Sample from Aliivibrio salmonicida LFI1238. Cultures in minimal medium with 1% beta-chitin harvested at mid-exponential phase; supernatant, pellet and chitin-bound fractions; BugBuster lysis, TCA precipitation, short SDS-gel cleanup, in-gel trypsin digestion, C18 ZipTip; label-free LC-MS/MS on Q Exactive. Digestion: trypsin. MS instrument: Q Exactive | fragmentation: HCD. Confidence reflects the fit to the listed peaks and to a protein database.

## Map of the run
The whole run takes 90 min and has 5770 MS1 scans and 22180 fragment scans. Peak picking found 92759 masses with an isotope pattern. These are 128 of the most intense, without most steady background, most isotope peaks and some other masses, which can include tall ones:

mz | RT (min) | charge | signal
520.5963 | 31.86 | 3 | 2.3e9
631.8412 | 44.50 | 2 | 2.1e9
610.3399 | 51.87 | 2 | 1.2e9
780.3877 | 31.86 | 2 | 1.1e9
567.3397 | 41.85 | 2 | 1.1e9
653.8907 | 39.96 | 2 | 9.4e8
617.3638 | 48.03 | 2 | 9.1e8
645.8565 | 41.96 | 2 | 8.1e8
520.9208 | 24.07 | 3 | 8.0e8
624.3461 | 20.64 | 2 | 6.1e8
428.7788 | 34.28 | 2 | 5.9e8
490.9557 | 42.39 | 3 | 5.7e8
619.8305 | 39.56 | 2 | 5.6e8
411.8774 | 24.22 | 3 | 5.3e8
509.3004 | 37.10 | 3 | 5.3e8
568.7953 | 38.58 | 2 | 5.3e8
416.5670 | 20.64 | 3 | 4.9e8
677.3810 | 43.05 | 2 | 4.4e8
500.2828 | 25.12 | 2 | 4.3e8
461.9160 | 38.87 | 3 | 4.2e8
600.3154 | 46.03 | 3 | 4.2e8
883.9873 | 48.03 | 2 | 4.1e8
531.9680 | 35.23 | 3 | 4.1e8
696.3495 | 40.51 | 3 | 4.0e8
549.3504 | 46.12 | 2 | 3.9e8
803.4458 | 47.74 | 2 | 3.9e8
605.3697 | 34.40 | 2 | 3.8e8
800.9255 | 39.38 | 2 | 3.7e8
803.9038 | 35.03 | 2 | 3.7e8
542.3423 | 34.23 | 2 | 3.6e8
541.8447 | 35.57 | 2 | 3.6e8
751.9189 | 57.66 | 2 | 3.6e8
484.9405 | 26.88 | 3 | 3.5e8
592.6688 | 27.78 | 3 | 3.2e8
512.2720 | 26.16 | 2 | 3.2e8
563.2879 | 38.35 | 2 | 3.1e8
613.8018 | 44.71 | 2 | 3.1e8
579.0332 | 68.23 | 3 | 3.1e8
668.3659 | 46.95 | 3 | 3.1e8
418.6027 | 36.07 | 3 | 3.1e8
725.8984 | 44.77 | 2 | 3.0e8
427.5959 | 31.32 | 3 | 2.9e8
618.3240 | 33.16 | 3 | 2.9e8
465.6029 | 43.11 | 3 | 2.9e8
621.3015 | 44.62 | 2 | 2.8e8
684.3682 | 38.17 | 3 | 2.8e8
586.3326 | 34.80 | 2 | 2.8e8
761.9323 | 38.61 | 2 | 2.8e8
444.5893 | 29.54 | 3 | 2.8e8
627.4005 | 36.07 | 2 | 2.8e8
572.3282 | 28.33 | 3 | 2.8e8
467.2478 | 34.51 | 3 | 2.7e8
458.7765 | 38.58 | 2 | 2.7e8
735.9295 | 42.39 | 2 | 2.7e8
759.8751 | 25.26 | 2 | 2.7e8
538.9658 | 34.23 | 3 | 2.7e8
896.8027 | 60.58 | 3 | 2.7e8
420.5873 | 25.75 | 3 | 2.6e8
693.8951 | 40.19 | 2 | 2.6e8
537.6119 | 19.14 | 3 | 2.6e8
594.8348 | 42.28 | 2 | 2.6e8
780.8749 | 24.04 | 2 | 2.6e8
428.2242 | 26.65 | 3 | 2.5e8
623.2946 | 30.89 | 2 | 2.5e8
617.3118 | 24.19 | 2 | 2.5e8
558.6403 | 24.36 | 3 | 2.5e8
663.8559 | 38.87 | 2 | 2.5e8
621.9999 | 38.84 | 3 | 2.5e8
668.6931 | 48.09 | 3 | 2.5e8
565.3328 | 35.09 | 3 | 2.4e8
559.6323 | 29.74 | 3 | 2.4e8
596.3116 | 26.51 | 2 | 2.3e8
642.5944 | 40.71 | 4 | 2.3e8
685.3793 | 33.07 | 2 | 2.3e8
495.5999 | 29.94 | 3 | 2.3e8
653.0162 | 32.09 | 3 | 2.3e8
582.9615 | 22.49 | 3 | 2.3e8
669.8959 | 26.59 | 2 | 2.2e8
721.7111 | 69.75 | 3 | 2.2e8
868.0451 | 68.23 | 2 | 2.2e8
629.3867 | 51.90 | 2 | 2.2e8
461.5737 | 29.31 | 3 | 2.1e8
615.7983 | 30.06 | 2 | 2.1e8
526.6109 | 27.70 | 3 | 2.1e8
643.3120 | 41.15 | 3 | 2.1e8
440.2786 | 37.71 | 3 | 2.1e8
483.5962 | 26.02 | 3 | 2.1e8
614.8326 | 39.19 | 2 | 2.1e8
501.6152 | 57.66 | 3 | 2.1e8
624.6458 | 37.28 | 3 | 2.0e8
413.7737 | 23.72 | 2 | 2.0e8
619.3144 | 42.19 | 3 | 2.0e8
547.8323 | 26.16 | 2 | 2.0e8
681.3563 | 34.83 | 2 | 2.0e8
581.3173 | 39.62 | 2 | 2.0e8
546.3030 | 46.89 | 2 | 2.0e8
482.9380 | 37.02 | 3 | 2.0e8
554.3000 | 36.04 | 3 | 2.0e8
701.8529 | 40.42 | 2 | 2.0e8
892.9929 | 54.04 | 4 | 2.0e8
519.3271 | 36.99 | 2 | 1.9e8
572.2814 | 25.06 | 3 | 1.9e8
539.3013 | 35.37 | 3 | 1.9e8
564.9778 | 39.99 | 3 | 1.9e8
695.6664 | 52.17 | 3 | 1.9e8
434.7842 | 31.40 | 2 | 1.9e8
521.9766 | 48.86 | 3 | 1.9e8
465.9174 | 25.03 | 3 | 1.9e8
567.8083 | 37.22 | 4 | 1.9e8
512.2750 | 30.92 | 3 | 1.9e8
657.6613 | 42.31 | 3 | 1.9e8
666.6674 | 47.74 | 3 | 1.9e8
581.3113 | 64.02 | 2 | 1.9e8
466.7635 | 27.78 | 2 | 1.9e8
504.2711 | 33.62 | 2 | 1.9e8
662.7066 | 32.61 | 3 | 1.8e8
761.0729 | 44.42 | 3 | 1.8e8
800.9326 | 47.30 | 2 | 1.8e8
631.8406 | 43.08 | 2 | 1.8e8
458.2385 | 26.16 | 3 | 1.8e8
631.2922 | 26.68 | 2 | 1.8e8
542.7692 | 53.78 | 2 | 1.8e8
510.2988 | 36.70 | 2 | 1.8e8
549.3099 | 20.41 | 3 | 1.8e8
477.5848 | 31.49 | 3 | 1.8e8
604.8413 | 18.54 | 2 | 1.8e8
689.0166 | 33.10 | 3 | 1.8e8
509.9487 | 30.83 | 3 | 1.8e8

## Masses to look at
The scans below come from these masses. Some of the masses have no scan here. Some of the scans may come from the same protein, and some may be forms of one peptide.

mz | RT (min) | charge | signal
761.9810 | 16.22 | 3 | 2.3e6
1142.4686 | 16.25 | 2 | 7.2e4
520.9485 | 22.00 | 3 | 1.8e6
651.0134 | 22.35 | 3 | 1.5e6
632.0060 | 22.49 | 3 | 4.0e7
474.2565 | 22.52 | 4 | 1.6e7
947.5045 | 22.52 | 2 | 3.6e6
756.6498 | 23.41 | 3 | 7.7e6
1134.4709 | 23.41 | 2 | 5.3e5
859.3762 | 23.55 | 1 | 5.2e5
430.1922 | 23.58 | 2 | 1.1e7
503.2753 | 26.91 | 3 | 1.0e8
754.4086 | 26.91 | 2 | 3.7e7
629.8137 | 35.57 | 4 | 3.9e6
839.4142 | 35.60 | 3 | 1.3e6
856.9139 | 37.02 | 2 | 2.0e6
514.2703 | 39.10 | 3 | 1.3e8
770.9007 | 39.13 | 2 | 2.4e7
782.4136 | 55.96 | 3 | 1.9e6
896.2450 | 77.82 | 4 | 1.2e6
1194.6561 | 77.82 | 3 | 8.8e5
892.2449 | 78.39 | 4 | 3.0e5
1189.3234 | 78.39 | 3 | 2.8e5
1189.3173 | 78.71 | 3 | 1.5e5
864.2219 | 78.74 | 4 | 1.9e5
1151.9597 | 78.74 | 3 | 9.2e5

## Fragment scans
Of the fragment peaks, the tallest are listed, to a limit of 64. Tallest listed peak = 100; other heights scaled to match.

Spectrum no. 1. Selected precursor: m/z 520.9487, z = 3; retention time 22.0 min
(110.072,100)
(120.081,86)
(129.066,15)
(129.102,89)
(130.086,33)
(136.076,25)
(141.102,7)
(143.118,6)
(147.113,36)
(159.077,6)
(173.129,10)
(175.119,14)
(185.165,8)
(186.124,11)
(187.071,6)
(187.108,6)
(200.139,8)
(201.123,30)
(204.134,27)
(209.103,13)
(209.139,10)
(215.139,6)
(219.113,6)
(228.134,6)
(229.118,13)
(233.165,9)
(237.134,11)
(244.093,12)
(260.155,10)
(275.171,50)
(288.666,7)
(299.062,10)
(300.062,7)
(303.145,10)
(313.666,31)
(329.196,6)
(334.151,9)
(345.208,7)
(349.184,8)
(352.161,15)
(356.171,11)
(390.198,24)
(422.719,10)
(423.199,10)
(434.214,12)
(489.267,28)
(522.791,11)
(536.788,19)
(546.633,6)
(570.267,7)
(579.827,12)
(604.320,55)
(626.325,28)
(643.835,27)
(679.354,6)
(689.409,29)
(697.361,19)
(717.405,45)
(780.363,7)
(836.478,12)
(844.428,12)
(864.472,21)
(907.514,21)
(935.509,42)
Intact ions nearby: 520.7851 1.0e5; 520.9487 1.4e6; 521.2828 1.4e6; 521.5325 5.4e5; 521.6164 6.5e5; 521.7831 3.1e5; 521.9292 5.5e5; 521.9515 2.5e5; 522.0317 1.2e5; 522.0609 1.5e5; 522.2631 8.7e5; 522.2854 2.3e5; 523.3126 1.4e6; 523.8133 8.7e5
Likeliest peptide: YRNIGIFAHVDAGK
Confidence: very strong, 99%
Ion assignments:
imm(H): 110.072
y1-H2O: 129.102
imm(F): 120.081
b5: 604.320
y3: 275.171
b6: 717.405
b8: 935.509
y1: 147.113
y1-NH3: 130.086
y6²⁺: 313.666
a6: 689.409
y5: 489.267
y6: 626.325
b11²⁺: 643.835
y2: 204.134
imm(Y): 136.076
y4: 390.198
a8: 907.514
b7: 864.472
b9²⁺: 536.788
y7: 697.361
internal HVD: 352.161
internal AG: 129.066
internal AH: 209.103
b3: 434.214
y8: 844.428
internal DAG: 244.093
a7: 836.478
y2-H2O: 186.124
internal FAH: 356.171
internal HV: 237.134
internal AHVD: 423.199
internal HV-CO: 209.139
y8²⁺: 422.719
b2-NH3: 303.145
y7²⁺: 349.184
internal NI-CO: 200.139
b12²⁺: 679.354
internal FA: 219.113
y2-NH3: 187.108
internal DA-CO: 159.077
internal NI: 228.134
internal DA: 187.071

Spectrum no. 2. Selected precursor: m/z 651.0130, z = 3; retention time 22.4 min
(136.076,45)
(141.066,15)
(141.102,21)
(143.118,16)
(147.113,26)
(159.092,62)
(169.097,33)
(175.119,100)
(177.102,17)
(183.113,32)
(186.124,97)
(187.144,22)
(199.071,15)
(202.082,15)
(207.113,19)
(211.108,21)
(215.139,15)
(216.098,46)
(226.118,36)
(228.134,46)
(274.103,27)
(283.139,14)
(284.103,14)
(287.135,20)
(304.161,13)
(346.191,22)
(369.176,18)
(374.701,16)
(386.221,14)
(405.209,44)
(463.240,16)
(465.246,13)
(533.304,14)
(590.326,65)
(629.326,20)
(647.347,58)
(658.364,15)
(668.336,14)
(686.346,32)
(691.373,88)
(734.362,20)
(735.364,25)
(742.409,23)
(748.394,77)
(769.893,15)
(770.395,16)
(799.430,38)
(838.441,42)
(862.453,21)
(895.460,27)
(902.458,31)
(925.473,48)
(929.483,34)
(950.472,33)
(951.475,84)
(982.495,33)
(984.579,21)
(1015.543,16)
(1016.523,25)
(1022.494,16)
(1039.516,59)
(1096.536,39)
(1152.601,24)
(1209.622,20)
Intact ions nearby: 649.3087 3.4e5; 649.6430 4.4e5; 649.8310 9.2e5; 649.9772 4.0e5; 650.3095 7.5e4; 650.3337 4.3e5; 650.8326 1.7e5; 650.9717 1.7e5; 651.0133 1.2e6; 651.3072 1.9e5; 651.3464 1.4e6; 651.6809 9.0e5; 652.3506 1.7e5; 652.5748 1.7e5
Likeliest peptide: LNK[Carbamidomethyl]GDTILNSFTGKTER
Confidence: moderate, 70%
Not ruled out: another sequence or form (very weak, 30%)
Ion assignments:
y1: 175.119
y6: 691.373
y5: 590.326
y9: 1039.516
y8: 925.473
b2: 228.134
y3: 405.209
y7: 838.441
b7: 799.430
b6: 686.346
internal GDT: 274.103
y10: 1152.601
y6²⁺: 346.191
y15²⁺: 862.453
b2-NH3: 211.108
y2-NH3: 287.135
y9-NH3: 1022.494
y14²⁺+i: 770.395
y8²⁺: 463.240
y14²⁺: 769.893
b6-H2O: 668.336
y4: 533.304
y2: 304.161

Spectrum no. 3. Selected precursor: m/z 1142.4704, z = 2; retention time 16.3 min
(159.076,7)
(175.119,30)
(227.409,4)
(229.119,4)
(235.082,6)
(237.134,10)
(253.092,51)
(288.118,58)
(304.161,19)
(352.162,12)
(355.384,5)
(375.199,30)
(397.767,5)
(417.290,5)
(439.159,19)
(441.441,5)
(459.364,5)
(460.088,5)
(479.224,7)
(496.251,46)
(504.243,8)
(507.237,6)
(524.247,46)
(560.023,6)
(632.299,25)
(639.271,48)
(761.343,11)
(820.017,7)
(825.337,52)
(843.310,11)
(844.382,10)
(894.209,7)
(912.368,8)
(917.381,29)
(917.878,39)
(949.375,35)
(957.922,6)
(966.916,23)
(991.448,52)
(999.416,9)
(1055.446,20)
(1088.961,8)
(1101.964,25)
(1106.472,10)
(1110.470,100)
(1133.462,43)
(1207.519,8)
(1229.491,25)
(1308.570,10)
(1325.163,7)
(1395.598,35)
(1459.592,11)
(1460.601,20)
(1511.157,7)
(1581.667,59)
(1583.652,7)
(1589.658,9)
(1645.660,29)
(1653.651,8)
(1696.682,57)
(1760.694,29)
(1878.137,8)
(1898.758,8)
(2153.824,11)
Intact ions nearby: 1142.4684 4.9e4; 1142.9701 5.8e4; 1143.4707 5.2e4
Likeliest peptide: TGEVHDGESTTDFM[Oxidation]EQEAER
Confidence: very strong, 99%
Ion assignments:
p-CH4SO²⁺: 1110.470
y14-CH4SO: 1581.667
b3: 288.118
y15-CH4SO: 1696.682
b8: 825.337
y8-CH4SO: 991.448
internal HD: 253.092
b6: 639.271
a5: 496.251
b5: 524.247
p-H2O²⁺: 1133.462
y16-CH4SO²⁺+i: 917.878
y16²⁺: 949.375
y12-CH4SO: 1395.598
y1: 175.119
y3: 375.199
y15: 1760.694
y14: 1645.660
y16-CH4SO²⁺: 917.381
y5: 632.299
b12: 1229.491
y8: 1055.446
y2: 304.161
internal HDGE: 439.159
internal VHD: 352.162
y6: 761.343
y12: 1459.592
y9-CH4SO: 1106.472
internal VH: 237.134
y11-CH4SO: 1308.570
y7-CH4SO: 844.382
y10-CH4SO: 1207.519
y4: 504.243
b9: 912.368
b2: 159.076
internal EV: 229.119

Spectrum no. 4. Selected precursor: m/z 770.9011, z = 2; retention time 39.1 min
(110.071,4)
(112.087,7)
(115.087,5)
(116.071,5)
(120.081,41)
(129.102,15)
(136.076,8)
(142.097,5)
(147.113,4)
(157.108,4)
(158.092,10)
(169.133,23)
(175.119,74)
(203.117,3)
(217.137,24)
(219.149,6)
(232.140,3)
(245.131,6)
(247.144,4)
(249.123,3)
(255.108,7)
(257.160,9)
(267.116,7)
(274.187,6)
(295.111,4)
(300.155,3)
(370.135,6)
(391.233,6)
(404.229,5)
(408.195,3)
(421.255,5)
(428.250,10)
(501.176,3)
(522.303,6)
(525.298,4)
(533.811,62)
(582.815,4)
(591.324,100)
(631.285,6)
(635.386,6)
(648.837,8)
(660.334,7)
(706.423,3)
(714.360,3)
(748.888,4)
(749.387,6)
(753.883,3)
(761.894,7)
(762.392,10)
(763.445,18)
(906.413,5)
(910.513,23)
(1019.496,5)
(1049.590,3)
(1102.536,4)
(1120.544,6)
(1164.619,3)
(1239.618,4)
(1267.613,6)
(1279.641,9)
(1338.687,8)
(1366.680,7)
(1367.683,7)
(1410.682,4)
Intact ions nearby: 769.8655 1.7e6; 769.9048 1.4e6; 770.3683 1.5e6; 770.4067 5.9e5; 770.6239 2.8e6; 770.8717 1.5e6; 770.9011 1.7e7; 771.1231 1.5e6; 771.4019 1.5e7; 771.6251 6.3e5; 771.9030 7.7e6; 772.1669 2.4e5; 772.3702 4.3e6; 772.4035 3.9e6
Likeliest peptide: IMDDRFGALTFVR
Confidence: very strong, 99%
Ion assignments:
y10²⁺: 591.324
y1: 175.119
y9²⁺: 533.811
imm(F): 120.081
a2: 217.137
y8: 910.513
y7: 763.445
y1-NH3: 158.092
p-NH3²⁺: 762.392
y2-NH3: 257.160
y11-NH3: 1279.641
y11²⁺: 648.837
a12: 1338.687
imm(R-NH3): 112.087
b12+i: 1367.683
p-H2O²⁺: 761.894
b12: 1366.680
b11: 1267.613
b2: 245.131
y5: 635.386
b5: 631.285
y4: 522.303
internal FV-CO: 219.149
b10: 1120.544
y2: 274.187
y3-NH3: 404.229
b8: 906.413
y3: 421.255
b9: 1019.496
y1-H2O: 157.108
y9-NH3²⁺: 525.298
a11: 1239.618
y12-NH3: 1410.682
y10-NH3²⁺: 582.815
b10-H2O: 1102.536
internal FV: 247.144
y10-NH3: 1164.619
y6: 706.423
internal TF: 249.123
y9-NH3: 1049.590
y12²⁺: 714.360

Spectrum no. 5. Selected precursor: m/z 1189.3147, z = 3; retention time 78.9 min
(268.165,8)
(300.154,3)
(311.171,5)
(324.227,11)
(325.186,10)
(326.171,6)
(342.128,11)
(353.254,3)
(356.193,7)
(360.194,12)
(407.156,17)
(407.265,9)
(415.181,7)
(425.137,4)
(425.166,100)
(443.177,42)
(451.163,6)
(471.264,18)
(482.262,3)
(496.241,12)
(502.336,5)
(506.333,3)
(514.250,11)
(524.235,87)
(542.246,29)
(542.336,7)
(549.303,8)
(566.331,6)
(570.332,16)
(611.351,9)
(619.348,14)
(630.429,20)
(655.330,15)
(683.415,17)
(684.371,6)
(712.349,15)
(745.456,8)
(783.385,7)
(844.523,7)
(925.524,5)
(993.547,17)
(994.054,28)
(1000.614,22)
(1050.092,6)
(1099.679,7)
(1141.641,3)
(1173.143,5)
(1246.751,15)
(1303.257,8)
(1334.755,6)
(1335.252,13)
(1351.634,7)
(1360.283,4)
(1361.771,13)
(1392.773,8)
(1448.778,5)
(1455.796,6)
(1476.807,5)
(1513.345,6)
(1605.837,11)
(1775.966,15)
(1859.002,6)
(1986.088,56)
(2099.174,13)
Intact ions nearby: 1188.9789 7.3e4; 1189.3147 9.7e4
Likeliest peptide: QTETVLGANPLIMVLPIGIEDDFVGVVDLLTRK
Confidence: strong, 90%
Ion assignments:
y18: 1986.088
b4-NH3: 443.177
b5-NH3: 542.246
y18²⁺+i: 994.054
y9: 1000.614
y5: 630.429
y18²⁺: 993.547
b7-NH3: 712.349
b6-NH3: 655.330
y11: 1246.751
y16: 1775.966
y12: 1361.771
y19: 2099.174
y14: 1605.837
internal PLI: 324.227
b3-NH3: 342.128
internal NPL: 325.186
internal PIG: 268.165
y6: 745.456
internal LGAN: 356.193
y10: 1099.679
y7: 844.523
internal GIED: 415.181
b8-NH3: 783.385
y19²⁺: 1050.092
y13: 1476.807
internal GIE: 300.154

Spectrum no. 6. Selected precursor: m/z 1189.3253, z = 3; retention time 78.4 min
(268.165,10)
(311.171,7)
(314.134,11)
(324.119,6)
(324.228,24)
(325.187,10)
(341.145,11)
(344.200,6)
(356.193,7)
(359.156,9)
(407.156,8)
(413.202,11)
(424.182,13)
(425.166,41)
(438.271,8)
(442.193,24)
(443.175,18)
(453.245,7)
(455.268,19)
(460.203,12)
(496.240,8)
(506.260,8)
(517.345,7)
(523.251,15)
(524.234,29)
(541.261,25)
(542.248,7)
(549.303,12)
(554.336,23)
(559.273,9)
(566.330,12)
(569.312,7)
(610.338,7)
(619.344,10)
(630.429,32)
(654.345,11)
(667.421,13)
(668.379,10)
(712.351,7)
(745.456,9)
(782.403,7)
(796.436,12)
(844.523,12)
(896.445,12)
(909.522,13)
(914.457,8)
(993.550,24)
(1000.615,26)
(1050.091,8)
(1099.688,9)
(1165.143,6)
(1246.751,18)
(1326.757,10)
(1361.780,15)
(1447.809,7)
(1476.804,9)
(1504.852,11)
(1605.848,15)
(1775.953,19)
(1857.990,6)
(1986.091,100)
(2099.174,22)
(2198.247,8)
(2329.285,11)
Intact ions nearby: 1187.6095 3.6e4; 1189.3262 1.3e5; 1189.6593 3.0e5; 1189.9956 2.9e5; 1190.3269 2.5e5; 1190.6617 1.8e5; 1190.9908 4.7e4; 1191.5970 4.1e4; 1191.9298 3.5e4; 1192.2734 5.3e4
Same precursor as scan 5 and at about the same time. Shared peaks include that scan's y12, y13, y14, y16, y18, y18²⁺, y19 and y19²⁺.
Likeliest peptide: QTETVLGANPLIMVLPIGIEDDFVGVVDLLTRK
Confidence: very strong, 99%
Ion assignments:
y18: 1986.091
y5: 630.429
y9: 1000.615
b5-H2O: 541.261
internal PLI: 324.228
y18²⁺: 993.550
b4-H2O: 442.193
internal PLIMV: 554.336
y19: 2099.174
y16: 1775.953
internal PLIM: 455.268
y11: 1246.751
b4-NH3: 443.175
y12: 1361.780
y14: 1605.848
internal PLIMVL: 667.421
b4: 460.203
b9-H2O: 896.445
y7: 844.523
y21: 2329.285
b3-H2O: 341.145
b6-H2O: 654.345
y24²⁺: 1326.757
internal NPL: 325.187
internal PIG: 268.165
y13: 1476.804
b5: 559.273
y6: 745.456
b3: 359.156
y10: 1099.688
y20: 2198.247
internal NPLI: 438.271
y19²⁺: 1050.091
b9: 914.457
b5-NH3: 542.248
b7-NH3: 712.351
y4: 517.345
y27²⁺: 1447.809
b8-H2O: 782.403
internal LGAN: 356.193
internal IMV: 344.200
y21²⁺: 1165.143

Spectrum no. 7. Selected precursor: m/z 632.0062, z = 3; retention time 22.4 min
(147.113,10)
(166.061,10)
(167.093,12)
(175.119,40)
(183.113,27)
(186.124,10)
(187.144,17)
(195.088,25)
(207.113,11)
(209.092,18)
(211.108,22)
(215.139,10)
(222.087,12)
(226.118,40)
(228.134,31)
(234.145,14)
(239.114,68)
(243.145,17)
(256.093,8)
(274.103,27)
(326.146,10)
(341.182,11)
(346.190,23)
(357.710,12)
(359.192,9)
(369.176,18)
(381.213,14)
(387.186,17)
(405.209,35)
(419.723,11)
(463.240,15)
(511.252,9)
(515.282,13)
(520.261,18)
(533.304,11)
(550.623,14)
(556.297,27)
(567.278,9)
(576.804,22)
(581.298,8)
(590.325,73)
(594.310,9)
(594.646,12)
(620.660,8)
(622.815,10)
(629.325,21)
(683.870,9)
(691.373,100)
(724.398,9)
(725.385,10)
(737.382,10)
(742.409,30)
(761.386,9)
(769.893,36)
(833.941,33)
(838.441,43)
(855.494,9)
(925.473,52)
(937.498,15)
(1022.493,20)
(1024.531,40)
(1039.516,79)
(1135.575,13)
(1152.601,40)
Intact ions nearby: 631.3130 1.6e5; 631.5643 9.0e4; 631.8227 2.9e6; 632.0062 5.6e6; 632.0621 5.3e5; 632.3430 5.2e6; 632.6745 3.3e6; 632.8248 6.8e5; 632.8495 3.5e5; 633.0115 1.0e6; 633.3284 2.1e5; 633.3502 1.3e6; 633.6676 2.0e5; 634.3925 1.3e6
Likeliest peptide: LNKGDTILNSFTGKTER
Confidence: very strong, 99%
Ion assignments:
y6: 691.373
y9: 1039.516
y5: 590.325
y8: 925.473
y7: 838.441
y10: 1152.601
y1: 175.119
y14²⁺: 769.893
y3: 405.209
y15²⁺: 833.941
b2: 228.134
b7: 742.409
y15³⁺: 556.297
internal GDT: 274.103
y6²⁺: 346.190
y10²⁺: 576.804
b2-NH3: 211.108
b6: 629.325
y9-NH3: 1022.493
y9²⁺: 520.261
internal TI-CO: 187.144
internal NK: 243.145
internal GDTI: 387.186
y8²⁺: 463.240
y10-NH3: 1135.575
y16³⁺+i: 594.646
y4: 533.304
internal KTE-H2O: 341.182
y7²⁺: 419.723
b7-NH3: 725.385
internal KG: 186.124
internal TI: 215.139
y16³⁺: 594.310
internal KTE: 359.192
y14-NH3²⁺: 761.386
b5-NH3: 511.252
b7-H2O: 724.398
y12²⁺: 683.870
b8: 855.494
internal GDT-H2O: 256.093
Probable co-eluting peptide: THSSLGLADFSK, charge 2, m/z 631.82; its peaks: y1 147.113, y2 234.145, b2 239.114, b3 326.146, y3 381.213, y5 567.278, y7 737.382, y9 937.498, y10 1024.531

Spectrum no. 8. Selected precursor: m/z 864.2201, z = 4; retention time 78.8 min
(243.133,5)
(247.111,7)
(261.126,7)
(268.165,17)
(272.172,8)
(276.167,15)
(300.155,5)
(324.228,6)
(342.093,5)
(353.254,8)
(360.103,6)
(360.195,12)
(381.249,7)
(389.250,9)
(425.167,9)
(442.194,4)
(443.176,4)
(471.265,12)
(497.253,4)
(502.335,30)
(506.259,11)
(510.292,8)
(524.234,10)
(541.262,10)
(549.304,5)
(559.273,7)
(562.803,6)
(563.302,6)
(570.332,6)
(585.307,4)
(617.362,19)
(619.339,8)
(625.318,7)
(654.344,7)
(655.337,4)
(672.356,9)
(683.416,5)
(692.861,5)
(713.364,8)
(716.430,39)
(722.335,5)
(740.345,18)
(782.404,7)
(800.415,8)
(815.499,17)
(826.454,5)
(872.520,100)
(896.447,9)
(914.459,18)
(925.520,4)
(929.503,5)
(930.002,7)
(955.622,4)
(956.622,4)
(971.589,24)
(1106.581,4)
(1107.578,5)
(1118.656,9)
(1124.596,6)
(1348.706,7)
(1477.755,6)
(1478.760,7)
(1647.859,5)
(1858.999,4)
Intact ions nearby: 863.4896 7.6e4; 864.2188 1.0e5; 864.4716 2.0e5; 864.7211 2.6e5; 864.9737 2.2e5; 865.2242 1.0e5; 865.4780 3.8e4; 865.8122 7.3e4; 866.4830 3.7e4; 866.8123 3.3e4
Likeliest peptide: QTETVLGANPLIM[Oxidation]VLPIGIEDDFVGVVDLLTR
Confidence: very strong, 99%
Ion assignments:
y8: 872.520
y6: 716.430
y4: 502.335
y9: 971.589
y5: 617.362
b9: 914.459
internal PIG: 268.165
y7: 815.499
y2: 276.167
internal IM[Oxidation]V: 360.195
internal PLIM[Oxidation]: 471.265
b5-H2O: 541.262
y3: 389.250
b6: 672.356
y10: 1118.656
b9-H2O: 896.447
internal PIGIE: 510.292
b8: 800.415
internal LPIG: 381.249
b5: 559.273
y12: 1348.706
internal M[Oxidation]V: 247.111
y13+i: 1478.760
b8-H2O: 782.404
y17²⁺+i: 930.002
internal IM[Oxidation]: 261.126
internal PIGIED: 625.318
b6-H2O: 654.344
y13: 1477.755
internal PLIM[Oxidation]V: 570.332
b11: 1124.596
internal PLI: 324.228
internal EDD: 360.103
y15: 1647.859
y17²⁺: 929.503
b11-NH3: 1107.578
internal GIE: 300.155
internal PLIM[Oxidation]VL: 683.416
internal EDD-H2O: 342.093
internal IE: 243.133
b4-H2O: 442.194
b4-NH3: 443.176
b11-H2O: 1106.581

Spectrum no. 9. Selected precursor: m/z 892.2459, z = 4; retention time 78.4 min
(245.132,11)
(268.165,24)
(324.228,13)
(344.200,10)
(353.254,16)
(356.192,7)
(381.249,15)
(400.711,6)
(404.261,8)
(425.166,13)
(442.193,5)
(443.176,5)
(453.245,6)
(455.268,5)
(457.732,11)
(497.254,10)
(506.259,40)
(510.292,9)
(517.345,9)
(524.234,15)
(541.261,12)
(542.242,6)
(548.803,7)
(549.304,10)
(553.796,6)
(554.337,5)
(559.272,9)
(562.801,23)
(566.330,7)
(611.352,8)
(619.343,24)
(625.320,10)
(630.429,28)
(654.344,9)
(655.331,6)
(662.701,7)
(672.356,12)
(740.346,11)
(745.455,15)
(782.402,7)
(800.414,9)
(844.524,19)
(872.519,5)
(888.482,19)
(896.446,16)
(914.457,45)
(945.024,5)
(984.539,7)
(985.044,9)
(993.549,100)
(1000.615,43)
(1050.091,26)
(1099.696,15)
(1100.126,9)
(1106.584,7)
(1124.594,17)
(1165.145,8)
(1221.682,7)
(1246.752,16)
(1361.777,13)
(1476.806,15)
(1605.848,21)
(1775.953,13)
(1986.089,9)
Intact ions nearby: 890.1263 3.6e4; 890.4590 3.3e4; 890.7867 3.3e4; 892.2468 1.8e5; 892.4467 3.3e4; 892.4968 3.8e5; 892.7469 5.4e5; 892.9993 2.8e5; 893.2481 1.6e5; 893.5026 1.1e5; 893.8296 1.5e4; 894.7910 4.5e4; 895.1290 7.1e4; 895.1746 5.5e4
Same neutral mass as scan 6, at another charge and at about the same time. Recurring here: that scan's y12, y13, y14, y16, y18, y18²⁺, y19²⁺ and y21²⁺.
Likeliest peptide: QTETVLGANPLIMVLPIGIEDDFVGVVDLLTRK
Confidence: very strong, 99%
Ion assignments:
y18²⁺: 993.549
b9: 914.457
y9: 1000.615
y5: 630.429
y19²⁺: 1050.091
internal PIG: 268.165
y14: 1605.848
y7: 844.524
y16²⁺: 888.482
b11: 1124.594
b9-H2O: 896.446
y11: 1246.752
y6: 745.455
internal LPIG: 381.249
y13: 1476.806
y12: 1361.777
internal PLI: 324.228
y16: 1775.953
b5-H2O: 541.261
b6: 672.356
internal IM: 245.132
internal PIGIED: 625.320
internal IMV: 344.200
y18: 1986.089
b8: 800.414
internal PIGIE: 510.292
b5: 559.272
y18-NH3²⁺: 985.044
b6-H2O: 654.344
y4: 517.345
y21²⁺: 1165.145
y3: 404.261
b8-H2O: 782.402
y18³⁺: 662.701
internal LGAN: 356.192
y22²⁺: 1221.682
b11-H2O: 1106.584
y18-H2O²⁺: 984.539
b5-NH3: 542.242
b6-NH3: 655.331
b4-NH3: 443.176
y17²⁺: 945.024
internal PLIMV: 554.337
b4-H2O: 442.193
internal PLIM: 455.268

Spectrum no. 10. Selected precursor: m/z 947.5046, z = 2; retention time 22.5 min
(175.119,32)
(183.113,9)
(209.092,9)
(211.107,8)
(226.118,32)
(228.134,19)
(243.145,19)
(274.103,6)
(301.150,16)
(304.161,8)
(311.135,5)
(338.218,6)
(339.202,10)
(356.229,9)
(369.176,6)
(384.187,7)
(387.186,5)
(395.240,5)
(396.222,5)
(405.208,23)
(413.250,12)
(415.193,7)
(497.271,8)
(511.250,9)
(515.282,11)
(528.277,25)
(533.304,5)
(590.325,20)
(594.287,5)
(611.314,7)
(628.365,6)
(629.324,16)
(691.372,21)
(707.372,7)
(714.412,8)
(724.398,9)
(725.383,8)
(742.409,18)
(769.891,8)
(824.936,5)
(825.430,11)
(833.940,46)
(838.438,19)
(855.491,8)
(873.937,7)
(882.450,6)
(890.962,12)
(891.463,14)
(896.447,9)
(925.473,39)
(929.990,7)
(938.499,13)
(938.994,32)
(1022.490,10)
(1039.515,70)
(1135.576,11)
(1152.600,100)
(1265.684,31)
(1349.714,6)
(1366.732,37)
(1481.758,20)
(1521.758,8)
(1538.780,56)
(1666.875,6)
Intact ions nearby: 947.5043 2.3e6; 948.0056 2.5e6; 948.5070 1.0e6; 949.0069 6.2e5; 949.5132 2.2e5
Same neutral mass as scan 7, at another charge and at about the same time. The peaks in common include that scan's y5, y6, y7, y8, y9, y10, y14²⁺ and y15²⁺.
Likeliest peptide: LNKGDTILNSFTGKTER
Confidence: very strong, 99%
Ion assignments:
y10: 1152.600
y9: 1039.515
y14: 1538.780
y15²⁺: 833.940
y8: 925.473
y12: 1366.732
y1: 175.119
p-NH3²⁺: 938.994
y11: 1265.684
b5: 528.277
y3: 405.208
y6: 691.372
y13: 1481.758
y5: 590.325
y7: 838.438
b2: 228.134
internal NK: 243.145
b7: 742.409
internal KGD: 301.150
b6: 629.324
y16²⁺+i: 891.463
p-H2O²⁺: 938.499
b4: 413.250
y16²⁺: 890.962
y15-NH3²⁺: 825.430
y10-NH3: 1135.576
b3-NH3: 339.202
y9-NH3: 1022.490
b5-NH3: 511.250
b3: 356.229
b7-H2O: 724.398
y14-NH3: 1521.758
b7-NH3: 725.383
b2-NH3: 211.107
b8: 855.491
y14²⁺: 769.891
y2: 304.161
a7: 714.412
internal NKGD: 415.193
b6-H2O: 611.314
internal GDT: 274.103
y16-NH3²⁺: 882.450
y15: 1666.875
b3-H2O: 338.218
y12-NH3: 1349.714
internal GDTI: 387.186
y15-H2O²⁺: 824.936
b4-NH3: 396.222
b4-H2O: 395.240
y4: 533.304

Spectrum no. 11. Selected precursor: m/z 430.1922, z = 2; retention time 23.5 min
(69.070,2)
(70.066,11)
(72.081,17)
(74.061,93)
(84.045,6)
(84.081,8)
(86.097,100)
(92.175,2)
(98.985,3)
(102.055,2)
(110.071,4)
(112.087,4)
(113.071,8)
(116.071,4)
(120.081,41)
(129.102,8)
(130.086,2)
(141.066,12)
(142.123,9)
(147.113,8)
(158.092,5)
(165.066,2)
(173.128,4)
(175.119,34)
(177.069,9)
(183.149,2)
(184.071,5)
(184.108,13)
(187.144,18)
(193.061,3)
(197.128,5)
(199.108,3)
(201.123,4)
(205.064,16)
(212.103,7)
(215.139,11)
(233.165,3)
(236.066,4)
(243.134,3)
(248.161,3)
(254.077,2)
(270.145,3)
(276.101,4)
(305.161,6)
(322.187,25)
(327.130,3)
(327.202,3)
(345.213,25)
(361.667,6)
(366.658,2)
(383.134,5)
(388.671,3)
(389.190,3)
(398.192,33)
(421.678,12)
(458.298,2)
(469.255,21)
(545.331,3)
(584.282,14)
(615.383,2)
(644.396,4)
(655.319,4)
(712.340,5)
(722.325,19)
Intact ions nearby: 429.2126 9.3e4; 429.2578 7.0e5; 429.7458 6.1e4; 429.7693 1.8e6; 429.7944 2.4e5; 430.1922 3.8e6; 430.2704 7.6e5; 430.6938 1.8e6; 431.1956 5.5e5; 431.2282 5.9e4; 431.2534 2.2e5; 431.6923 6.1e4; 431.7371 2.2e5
Likeliest peptide: M[Oxidation]GADFFR
Confidence: very strong, 99%
Ion assignments:
imm(F): 120.081
y1: 175.119
p-CH4SO²⁺: 398.192
y2: 322.187
y3: 469.255
b2: 205.064
y4: 584.282
p-NH3²⁺: 421.678
b2-CH4SO: 141.066
a2: 177.069
b3-CH4SO: 212.103
y2-NH3: 305.161
y1-NH3: 158.092
y6: 712.340
b3: 276.101
imm(R-NH3): 112.087
y5: 655.319
b4-CH4SO: 327.130

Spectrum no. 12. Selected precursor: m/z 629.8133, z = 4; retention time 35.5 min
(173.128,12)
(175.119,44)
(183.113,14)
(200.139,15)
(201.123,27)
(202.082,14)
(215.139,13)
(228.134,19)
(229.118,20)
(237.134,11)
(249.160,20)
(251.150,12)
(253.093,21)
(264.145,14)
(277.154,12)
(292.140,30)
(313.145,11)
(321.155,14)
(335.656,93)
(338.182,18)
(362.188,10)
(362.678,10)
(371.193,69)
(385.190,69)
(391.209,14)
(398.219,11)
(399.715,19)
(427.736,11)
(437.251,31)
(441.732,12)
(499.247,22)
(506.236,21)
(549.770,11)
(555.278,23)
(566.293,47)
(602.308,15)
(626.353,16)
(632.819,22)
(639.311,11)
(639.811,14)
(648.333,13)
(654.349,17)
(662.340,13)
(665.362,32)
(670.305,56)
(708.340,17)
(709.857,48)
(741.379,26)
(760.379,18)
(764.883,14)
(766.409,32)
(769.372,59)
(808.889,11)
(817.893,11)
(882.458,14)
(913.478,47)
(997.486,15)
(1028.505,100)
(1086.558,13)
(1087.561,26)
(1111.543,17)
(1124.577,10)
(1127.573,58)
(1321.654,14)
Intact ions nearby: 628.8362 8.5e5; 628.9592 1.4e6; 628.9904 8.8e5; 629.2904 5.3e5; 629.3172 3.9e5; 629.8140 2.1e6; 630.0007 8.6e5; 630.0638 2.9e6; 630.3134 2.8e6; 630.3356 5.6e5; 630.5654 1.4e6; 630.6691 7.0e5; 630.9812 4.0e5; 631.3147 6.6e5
Likeliest peptide: DHRFNVIDTPGHVDFTVEVYR
Confidence: very strong, 99%
Ion assignments:
y8: 1028.505
b5²⁺: 335.656
b6²⁺: 385.190
b6: 769.372
y9: 1127.573
b5: 670.305
y12²⁺: 709.857
y7: 913.478
y4: 566.293
y1: 175.119
y6: 766.409
y5: 665.362
y3: 437.251
internal PGH: 292.140
internal TV: 201.123
a6: 741.379
internal HRFN: 555.278
y10²⁺: 632.819
b8²⁺: 499.247
b2: 253.093
internal PGHVD: 506.236
internal ID: 229.118
y2: 338.182
y13²⁺: 760.379
b8: 997.486
internal PGHV: 391.209
b7: 882.458
y11: 1321.654
internal TV-H2O: 183.113
y2-NH3: 321.155
y5-NH3: 648.333
b7²⁺: 441.732
internal TV-CO: 173.128
internal HV: 237.134
y14²⁺: 817.893
y14-H2O²⁺: 808.889
b9²⁺: 549.770

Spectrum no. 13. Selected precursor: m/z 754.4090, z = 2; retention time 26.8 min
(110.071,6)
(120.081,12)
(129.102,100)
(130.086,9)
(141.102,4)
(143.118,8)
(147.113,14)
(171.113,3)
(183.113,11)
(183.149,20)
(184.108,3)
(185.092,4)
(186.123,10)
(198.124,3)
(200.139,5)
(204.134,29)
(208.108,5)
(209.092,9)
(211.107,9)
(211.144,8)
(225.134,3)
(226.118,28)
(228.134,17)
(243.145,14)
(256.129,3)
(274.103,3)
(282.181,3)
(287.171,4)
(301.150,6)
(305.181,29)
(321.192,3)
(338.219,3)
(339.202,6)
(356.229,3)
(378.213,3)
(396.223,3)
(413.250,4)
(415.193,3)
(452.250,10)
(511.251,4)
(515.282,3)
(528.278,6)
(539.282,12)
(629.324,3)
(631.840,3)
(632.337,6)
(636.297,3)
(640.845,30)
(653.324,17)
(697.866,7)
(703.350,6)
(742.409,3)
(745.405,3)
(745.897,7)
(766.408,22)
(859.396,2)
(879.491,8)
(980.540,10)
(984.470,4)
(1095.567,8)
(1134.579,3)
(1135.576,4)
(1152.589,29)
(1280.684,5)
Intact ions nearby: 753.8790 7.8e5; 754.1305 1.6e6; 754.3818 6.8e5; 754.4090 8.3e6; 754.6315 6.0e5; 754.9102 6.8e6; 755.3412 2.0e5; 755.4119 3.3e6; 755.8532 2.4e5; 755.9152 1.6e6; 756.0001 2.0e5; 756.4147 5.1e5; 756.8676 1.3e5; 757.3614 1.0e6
Against scan 10, the neutral mass is about 386.19 Da lighter. The peaks in common include that scan's b2, b3, b4, b5, b6 and b7. Shifted by that mass: that scan's y4 to 147.113 (y1 here), y5 to 204.134 (y2 here), y6 to 305.181 (y3 here), y7 to 452.250 (y4 here), y8 to 539.282 (y5 here).
Likeliest peptide: LNKGDTILNSFTGK
Confidence: very strong, 99%
Ion assignments:
y1-H2O: 129.102
y12²⁺: 640.845
y11: 1152.589
y2: 204.134
y3: 305.181
y7: 766.408
b2: 228.134
y6: 653.324
internal NK: 243.145
y1: 147.113
y5: 539.282
imm(F): 120.081
y2-H2O: 186.123
y9: 980.540
y4: 452.250
y1-NH3: 130.086
b2-NH3: 211.107
y10: 1095.567
y8: 879.491
y13²⁺: 697.866
p-NH3²⁺: 745.897
b3-NH3: 339.202
internal KGD: 301.150
y12-NH3²⁺: 632.337
b5: 528.278
a2: 200.139
y12: 1280.684
b4: 413.250
b5-NH3: 511.251
y11-H2O+i: 1135.576
y3-H2O: 287.171
b7: 742.409
b6: 629.324
y12-H2O²⁺: 631.840
y11-H2O: 1134.579
b4-NH3: 396.223
b3-H2O: 338.219
b3: 356.229
y6-NH3: 636.297
internal GDT: 274.103
internal NKGD: 415.193
p-H2O²⁺: 745.405

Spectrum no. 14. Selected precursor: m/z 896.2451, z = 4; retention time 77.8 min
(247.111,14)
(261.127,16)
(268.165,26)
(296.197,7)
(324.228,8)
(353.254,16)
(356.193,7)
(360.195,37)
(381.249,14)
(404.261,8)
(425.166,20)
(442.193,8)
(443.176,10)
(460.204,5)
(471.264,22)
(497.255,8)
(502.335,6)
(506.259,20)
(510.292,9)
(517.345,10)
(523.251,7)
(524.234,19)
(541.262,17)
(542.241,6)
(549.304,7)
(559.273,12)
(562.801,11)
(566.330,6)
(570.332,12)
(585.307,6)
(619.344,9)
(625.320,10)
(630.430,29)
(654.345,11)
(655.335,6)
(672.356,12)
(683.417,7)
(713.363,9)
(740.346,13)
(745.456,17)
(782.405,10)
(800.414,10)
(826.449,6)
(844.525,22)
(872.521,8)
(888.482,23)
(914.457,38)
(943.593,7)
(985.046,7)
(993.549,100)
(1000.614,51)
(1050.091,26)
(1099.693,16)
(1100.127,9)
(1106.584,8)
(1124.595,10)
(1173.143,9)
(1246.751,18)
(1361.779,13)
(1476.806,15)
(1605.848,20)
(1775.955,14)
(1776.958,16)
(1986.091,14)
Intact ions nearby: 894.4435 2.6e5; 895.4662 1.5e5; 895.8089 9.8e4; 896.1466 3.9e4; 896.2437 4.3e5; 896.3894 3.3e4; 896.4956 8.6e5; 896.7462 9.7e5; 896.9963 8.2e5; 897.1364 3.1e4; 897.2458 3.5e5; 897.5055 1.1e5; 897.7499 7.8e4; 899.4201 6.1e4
Compared with scan 9, this peptide measures about 16.00 Da heavier. The peaks in common include scan 9's y12, y13, y14, y16, y16²⁺, y18, y18²⁺ and y19²⁺. Shifted by that mass, divided by the ion's charge: scan 9's y21²⁺ to 1173.143.
Likeliest peptide: QTETVLGANPLIM[Oxidation]VLPIGIEDDFVGVVDLLTRK
Confidence: very strong, 99%
Ion assignments:
y18²⁺: 993.549
y9: 1000.614
b9: 914.457
internal IM[Oxidation]V: 360.195
y5: 630.430
y19²⁺: 1050.091
internal PIG: 268.165
y16²⁺: 888.482
internal PLIM[Oxidation]: 471.264
y7: 844.525
y14: 1605.848
y11: 1246.751
y6: 745.456
b5-H2O: 541.262
y16+i: 1776.958
internal IM[Oxidation]: 261.127
y10: 1099.693
y13: 1476.806
internal M[Oxidation]V: 247.111
internal LPIG: 381.249
y16: 1775.955
y18: 1986.091
y12: 1361.779
internal PLIM[Oxidation]V: 570.332
b5: 559.273
b6: 672.356
b6-H2O: 654.345
b11: 1124.595
b8-H2O: 782.405
y4: 517.345
b8: 800.414
b4-NH3: 443.176
internal PIGIED: 625.320
internal PIGIE: 510.292
y21²⁺: 1173.143
internal PLI: 324.228
b4-H2O: 442.193
y3: 404.261
b11-H2O: 1106.584
internal LGAN: 356.193
y8: 943.593
internal PLIM[Oxidation]VL: 683.417
b6-NH3: 655.335
b5-NH3: 542.241
b4: 460.204

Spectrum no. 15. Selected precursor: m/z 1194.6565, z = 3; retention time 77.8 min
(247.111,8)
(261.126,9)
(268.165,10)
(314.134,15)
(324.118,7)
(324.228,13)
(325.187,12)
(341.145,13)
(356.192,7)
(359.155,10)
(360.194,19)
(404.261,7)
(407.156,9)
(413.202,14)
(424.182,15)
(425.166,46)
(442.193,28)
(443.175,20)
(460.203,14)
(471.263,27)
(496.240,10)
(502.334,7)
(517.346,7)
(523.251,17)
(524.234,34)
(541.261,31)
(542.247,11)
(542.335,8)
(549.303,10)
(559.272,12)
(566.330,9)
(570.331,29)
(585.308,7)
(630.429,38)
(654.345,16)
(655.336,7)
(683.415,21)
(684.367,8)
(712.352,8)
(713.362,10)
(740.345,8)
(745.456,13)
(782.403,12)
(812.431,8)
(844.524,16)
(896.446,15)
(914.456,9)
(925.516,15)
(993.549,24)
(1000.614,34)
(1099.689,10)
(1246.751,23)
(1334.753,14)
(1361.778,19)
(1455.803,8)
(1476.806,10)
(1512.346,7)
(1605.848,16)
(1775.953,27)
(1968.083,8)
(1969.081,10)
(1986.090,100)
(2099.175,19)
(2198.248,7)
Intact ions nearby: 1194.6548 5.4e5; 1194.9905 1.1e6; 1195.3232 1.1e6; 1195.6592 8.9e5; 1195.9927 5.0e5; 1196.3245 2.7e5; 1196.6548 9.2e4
The same neutral mass as scan 14, in a different charge state and at about the same time. Shared peaks include that scan's y10, y11, y12, y13, y14, y16, y18 and y18²⁺.
Likeliest peptide: QTETVLGANPLIM[Oxidation]VLPIGIEDDFVGVVDLLTRK
Confidence: very strong, 99%
Ion assignments:
y18: 1986.090
y5: 630.429
y9: 1000.614
b5-H2O: 541.261
internal PLIM[Oxidation]V: 570.331
b4-H2O: 442.193
internal PLIM[Oxidation]: 471.263
y16: 1775.953
y18²⁺: 993.549
y11: 1246.751
internal PLIM[Oxidation]VL: 683.415
b4-NH3: 443.175
y12: 1361.778
internal IM[Oxidation]V: 360.194
y19: 2099.175
y7: 844.524
b6-H2O: 654.345
y14: 1605.848
b9-H2O: 896.446
b4: 460.203
y24²⁺: 1334.753
b3-H2O: 341.145
internal PLI: 324.228
y6: 745.456
internal NPL: 325.187
b5: 559.272
b8-H2O: 782.403
b5-NH3: 542.247
y18-H2O+i: 1969.081
internal PIG: 268.165
y13: 1476.806
b3: 359.155
y10: 1099.689
internal IM[Oxidation]: 261.126
b9: 914.456
y27²⁺: 1455.803
internal M[Oxidation]V: 247.111
y18-H2O: 1968.083
b7-NH3: 712.352
b6-NH3: 655.336
y3: 404.261
y28²⁺: 1512.346
y20: 2198.248
internal LGAN: 356.192
y4: 517.346

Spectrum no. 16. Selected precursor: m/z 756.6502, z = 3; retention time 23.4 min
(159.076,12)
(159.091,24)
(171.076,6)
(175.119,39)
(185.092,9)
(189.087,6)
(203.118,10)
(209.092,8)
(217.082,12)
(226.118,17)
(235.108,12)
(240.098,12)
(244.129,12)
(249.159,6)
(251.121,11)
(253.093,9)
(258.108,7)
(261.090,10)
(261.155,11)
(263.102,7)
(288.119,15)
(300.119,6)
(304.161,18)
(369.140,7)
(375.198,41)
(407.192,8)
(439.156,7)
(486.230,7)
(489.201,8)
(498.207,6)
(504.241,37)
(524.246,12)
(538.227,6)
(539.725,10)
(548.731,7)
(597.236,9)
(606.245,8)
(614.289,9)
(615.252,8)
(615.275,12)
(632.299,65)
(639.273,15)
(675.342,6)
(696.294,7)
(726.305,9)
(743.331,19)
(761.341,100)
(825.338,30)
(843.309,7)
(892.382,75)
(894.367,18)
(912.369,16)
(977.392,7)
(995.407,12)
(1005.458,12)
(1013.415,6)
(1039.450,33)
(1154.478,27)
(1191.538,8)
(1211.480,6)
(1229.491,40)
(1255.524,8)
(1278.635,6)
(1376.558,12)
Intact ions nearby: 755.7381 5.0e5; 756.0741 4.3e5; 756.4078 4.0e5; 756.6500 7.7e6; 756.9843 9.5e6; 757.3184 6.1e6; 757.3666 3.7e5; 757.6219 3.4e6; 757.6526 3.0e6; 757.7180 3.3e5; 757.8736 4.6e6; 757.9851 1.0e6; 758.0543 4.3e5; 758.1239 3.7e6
Against scan 3, this peptide measures about 16.00 Da lighter. The peaks in common include that scan's b9, b12, y1, y2, y3, y4, y5 and y6. Shifted by that mass: that scan's y8 to 1039.450.
Likeliest peptide: TGEVHDGESTTDFMEQEAER
Confidence: very strong, 99%
Ion assignments:
y6: 761.341
y7: 892.382
y5: 632.299
y3: 375.198
b12: 1229.491
y1: 175.119
y4: 504.241
y8: 1039.450
b8: 825.338
y9: 1154.478
y6-H2O: 743.331
y2: 304.161
b9: 912.369
b3: 288.119
b6: 639.273
b2: 159.076
b5: 524.246
b13: 1376.558
internal DF-CO: 235.108
internal ES: 217.082
y5-NH3: 615.275
b10-H2O: 995.407
internal EQ-H2O: 240.098
internal ME: 261.090
y5-H2O: 614.289
internal HD: 253.093
b12²⁺: 615.252
b12-H2O²⁺: 606.245
y10: 1255.524
internal DF: 263.102
y4-H2O: 486.230
b11-H2O²⁺: 548.731
internal HDGE: 439.156
b7: 696.294
internal EQ: 258.108
b12-H2O: 1211.480
b10-H2O²⁺: 498.207
b10: 1013.415
internal ST: 189.087
internal ST-H2O: 171.076

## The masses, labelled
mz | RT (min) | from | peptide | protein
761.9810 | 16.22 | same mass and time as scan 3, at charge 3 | TGEVHDGESTTDFM[Oxidation]EQEAER | fusA
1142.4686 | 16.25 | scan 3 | TGEVHDGESTTDFM[Oxidation]EQEAER | fusA
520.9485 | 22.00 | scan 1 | YRNIGIFAHVDAGK | fusA
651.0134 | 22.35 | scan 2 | LNK[Carbamidomethyl]GDTILNSFTGKTER (uncertain) | fusA, if the peptide is right
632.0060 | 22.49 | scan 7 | LNKGDTILNSFTGKTER | fusA
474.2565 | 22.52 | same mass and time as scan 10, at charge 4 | LNKGDTILNSFTGKTER | fusA
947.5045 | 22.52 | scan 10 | LNKGDTILNSFTGKTER | fusA
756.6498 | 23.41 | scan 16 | TGEVHDGESTTDFMEQEAER | fusA
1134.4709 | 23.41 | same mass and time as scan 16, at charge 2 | TGEVHDGESTTDFMEQEAER | fusA
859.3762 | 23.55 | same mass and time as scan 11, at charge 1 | M[Oxidation]GADFFR | fusA
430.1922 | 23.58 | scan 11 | M[Oxidation]GADFFR | fusA
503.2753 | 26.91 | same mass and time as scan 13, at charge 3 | LNKGDTILNSFTGK | fusA
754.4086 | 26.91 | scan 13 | LNKGDTILNSFTGK | fusA
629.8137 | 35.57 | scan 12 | DHRFNVIDTPGHVDFTVEVYR | fusA
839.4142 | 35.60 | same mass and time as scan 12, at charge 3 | DHRFNVIDTPGHVDFTVEVYR | fusA
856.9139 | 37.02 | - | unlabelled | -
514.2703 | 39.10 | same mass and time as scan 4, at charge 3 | IMDDRFGALTFVR | fusA
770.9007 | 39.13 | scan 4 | IMDDRFGALTFVR | fusA
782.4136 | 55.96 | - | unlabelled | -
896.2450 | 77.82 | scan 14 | QTETVLGANPLIM[Oxidation]VLPIGIEDDFVGVVDLLTRK | fusA
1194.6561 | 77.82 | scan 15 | QTETVLGANPLIM[Oxidation]VLPIGIEDDFVGVVDLLTRK | fusA
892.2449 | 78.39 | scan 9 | QTETVLGANPLIMVLPIGIEDDFVGVVDLLTRK | fusA
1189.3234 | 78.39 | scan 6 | QTETVLGANPLIMVLPIGIEDDFVGVVDLLTRK | fusA
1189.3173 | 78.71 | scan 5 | QTETVLGANPLIMVLPIGIEDDFVGVVDLLTRK | fusA
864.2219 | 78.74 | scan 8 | QTETVLGANPLIM[Oxidation]VLPIGIEDDFVGVVDLLTR | fusA
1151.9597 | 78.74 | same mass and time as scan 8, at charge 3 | QTETVLGANPLIM[Oxidation]VLPIGIEDDFVGVVDLLTR | fusA

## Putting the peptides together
- Scans 1, 3, 4, 5, 6, 7, 8, 9, 10, 11, 12, 13, 14, 15 and 16: 9 peptides of Elongation factor G (fusA, B6ENH1). These scans cover residues 7-20, 37-56, 71-91, 137-143, 147-179, 314-326 and 332-348 of its 694 residues. Scan 2 may belong here too.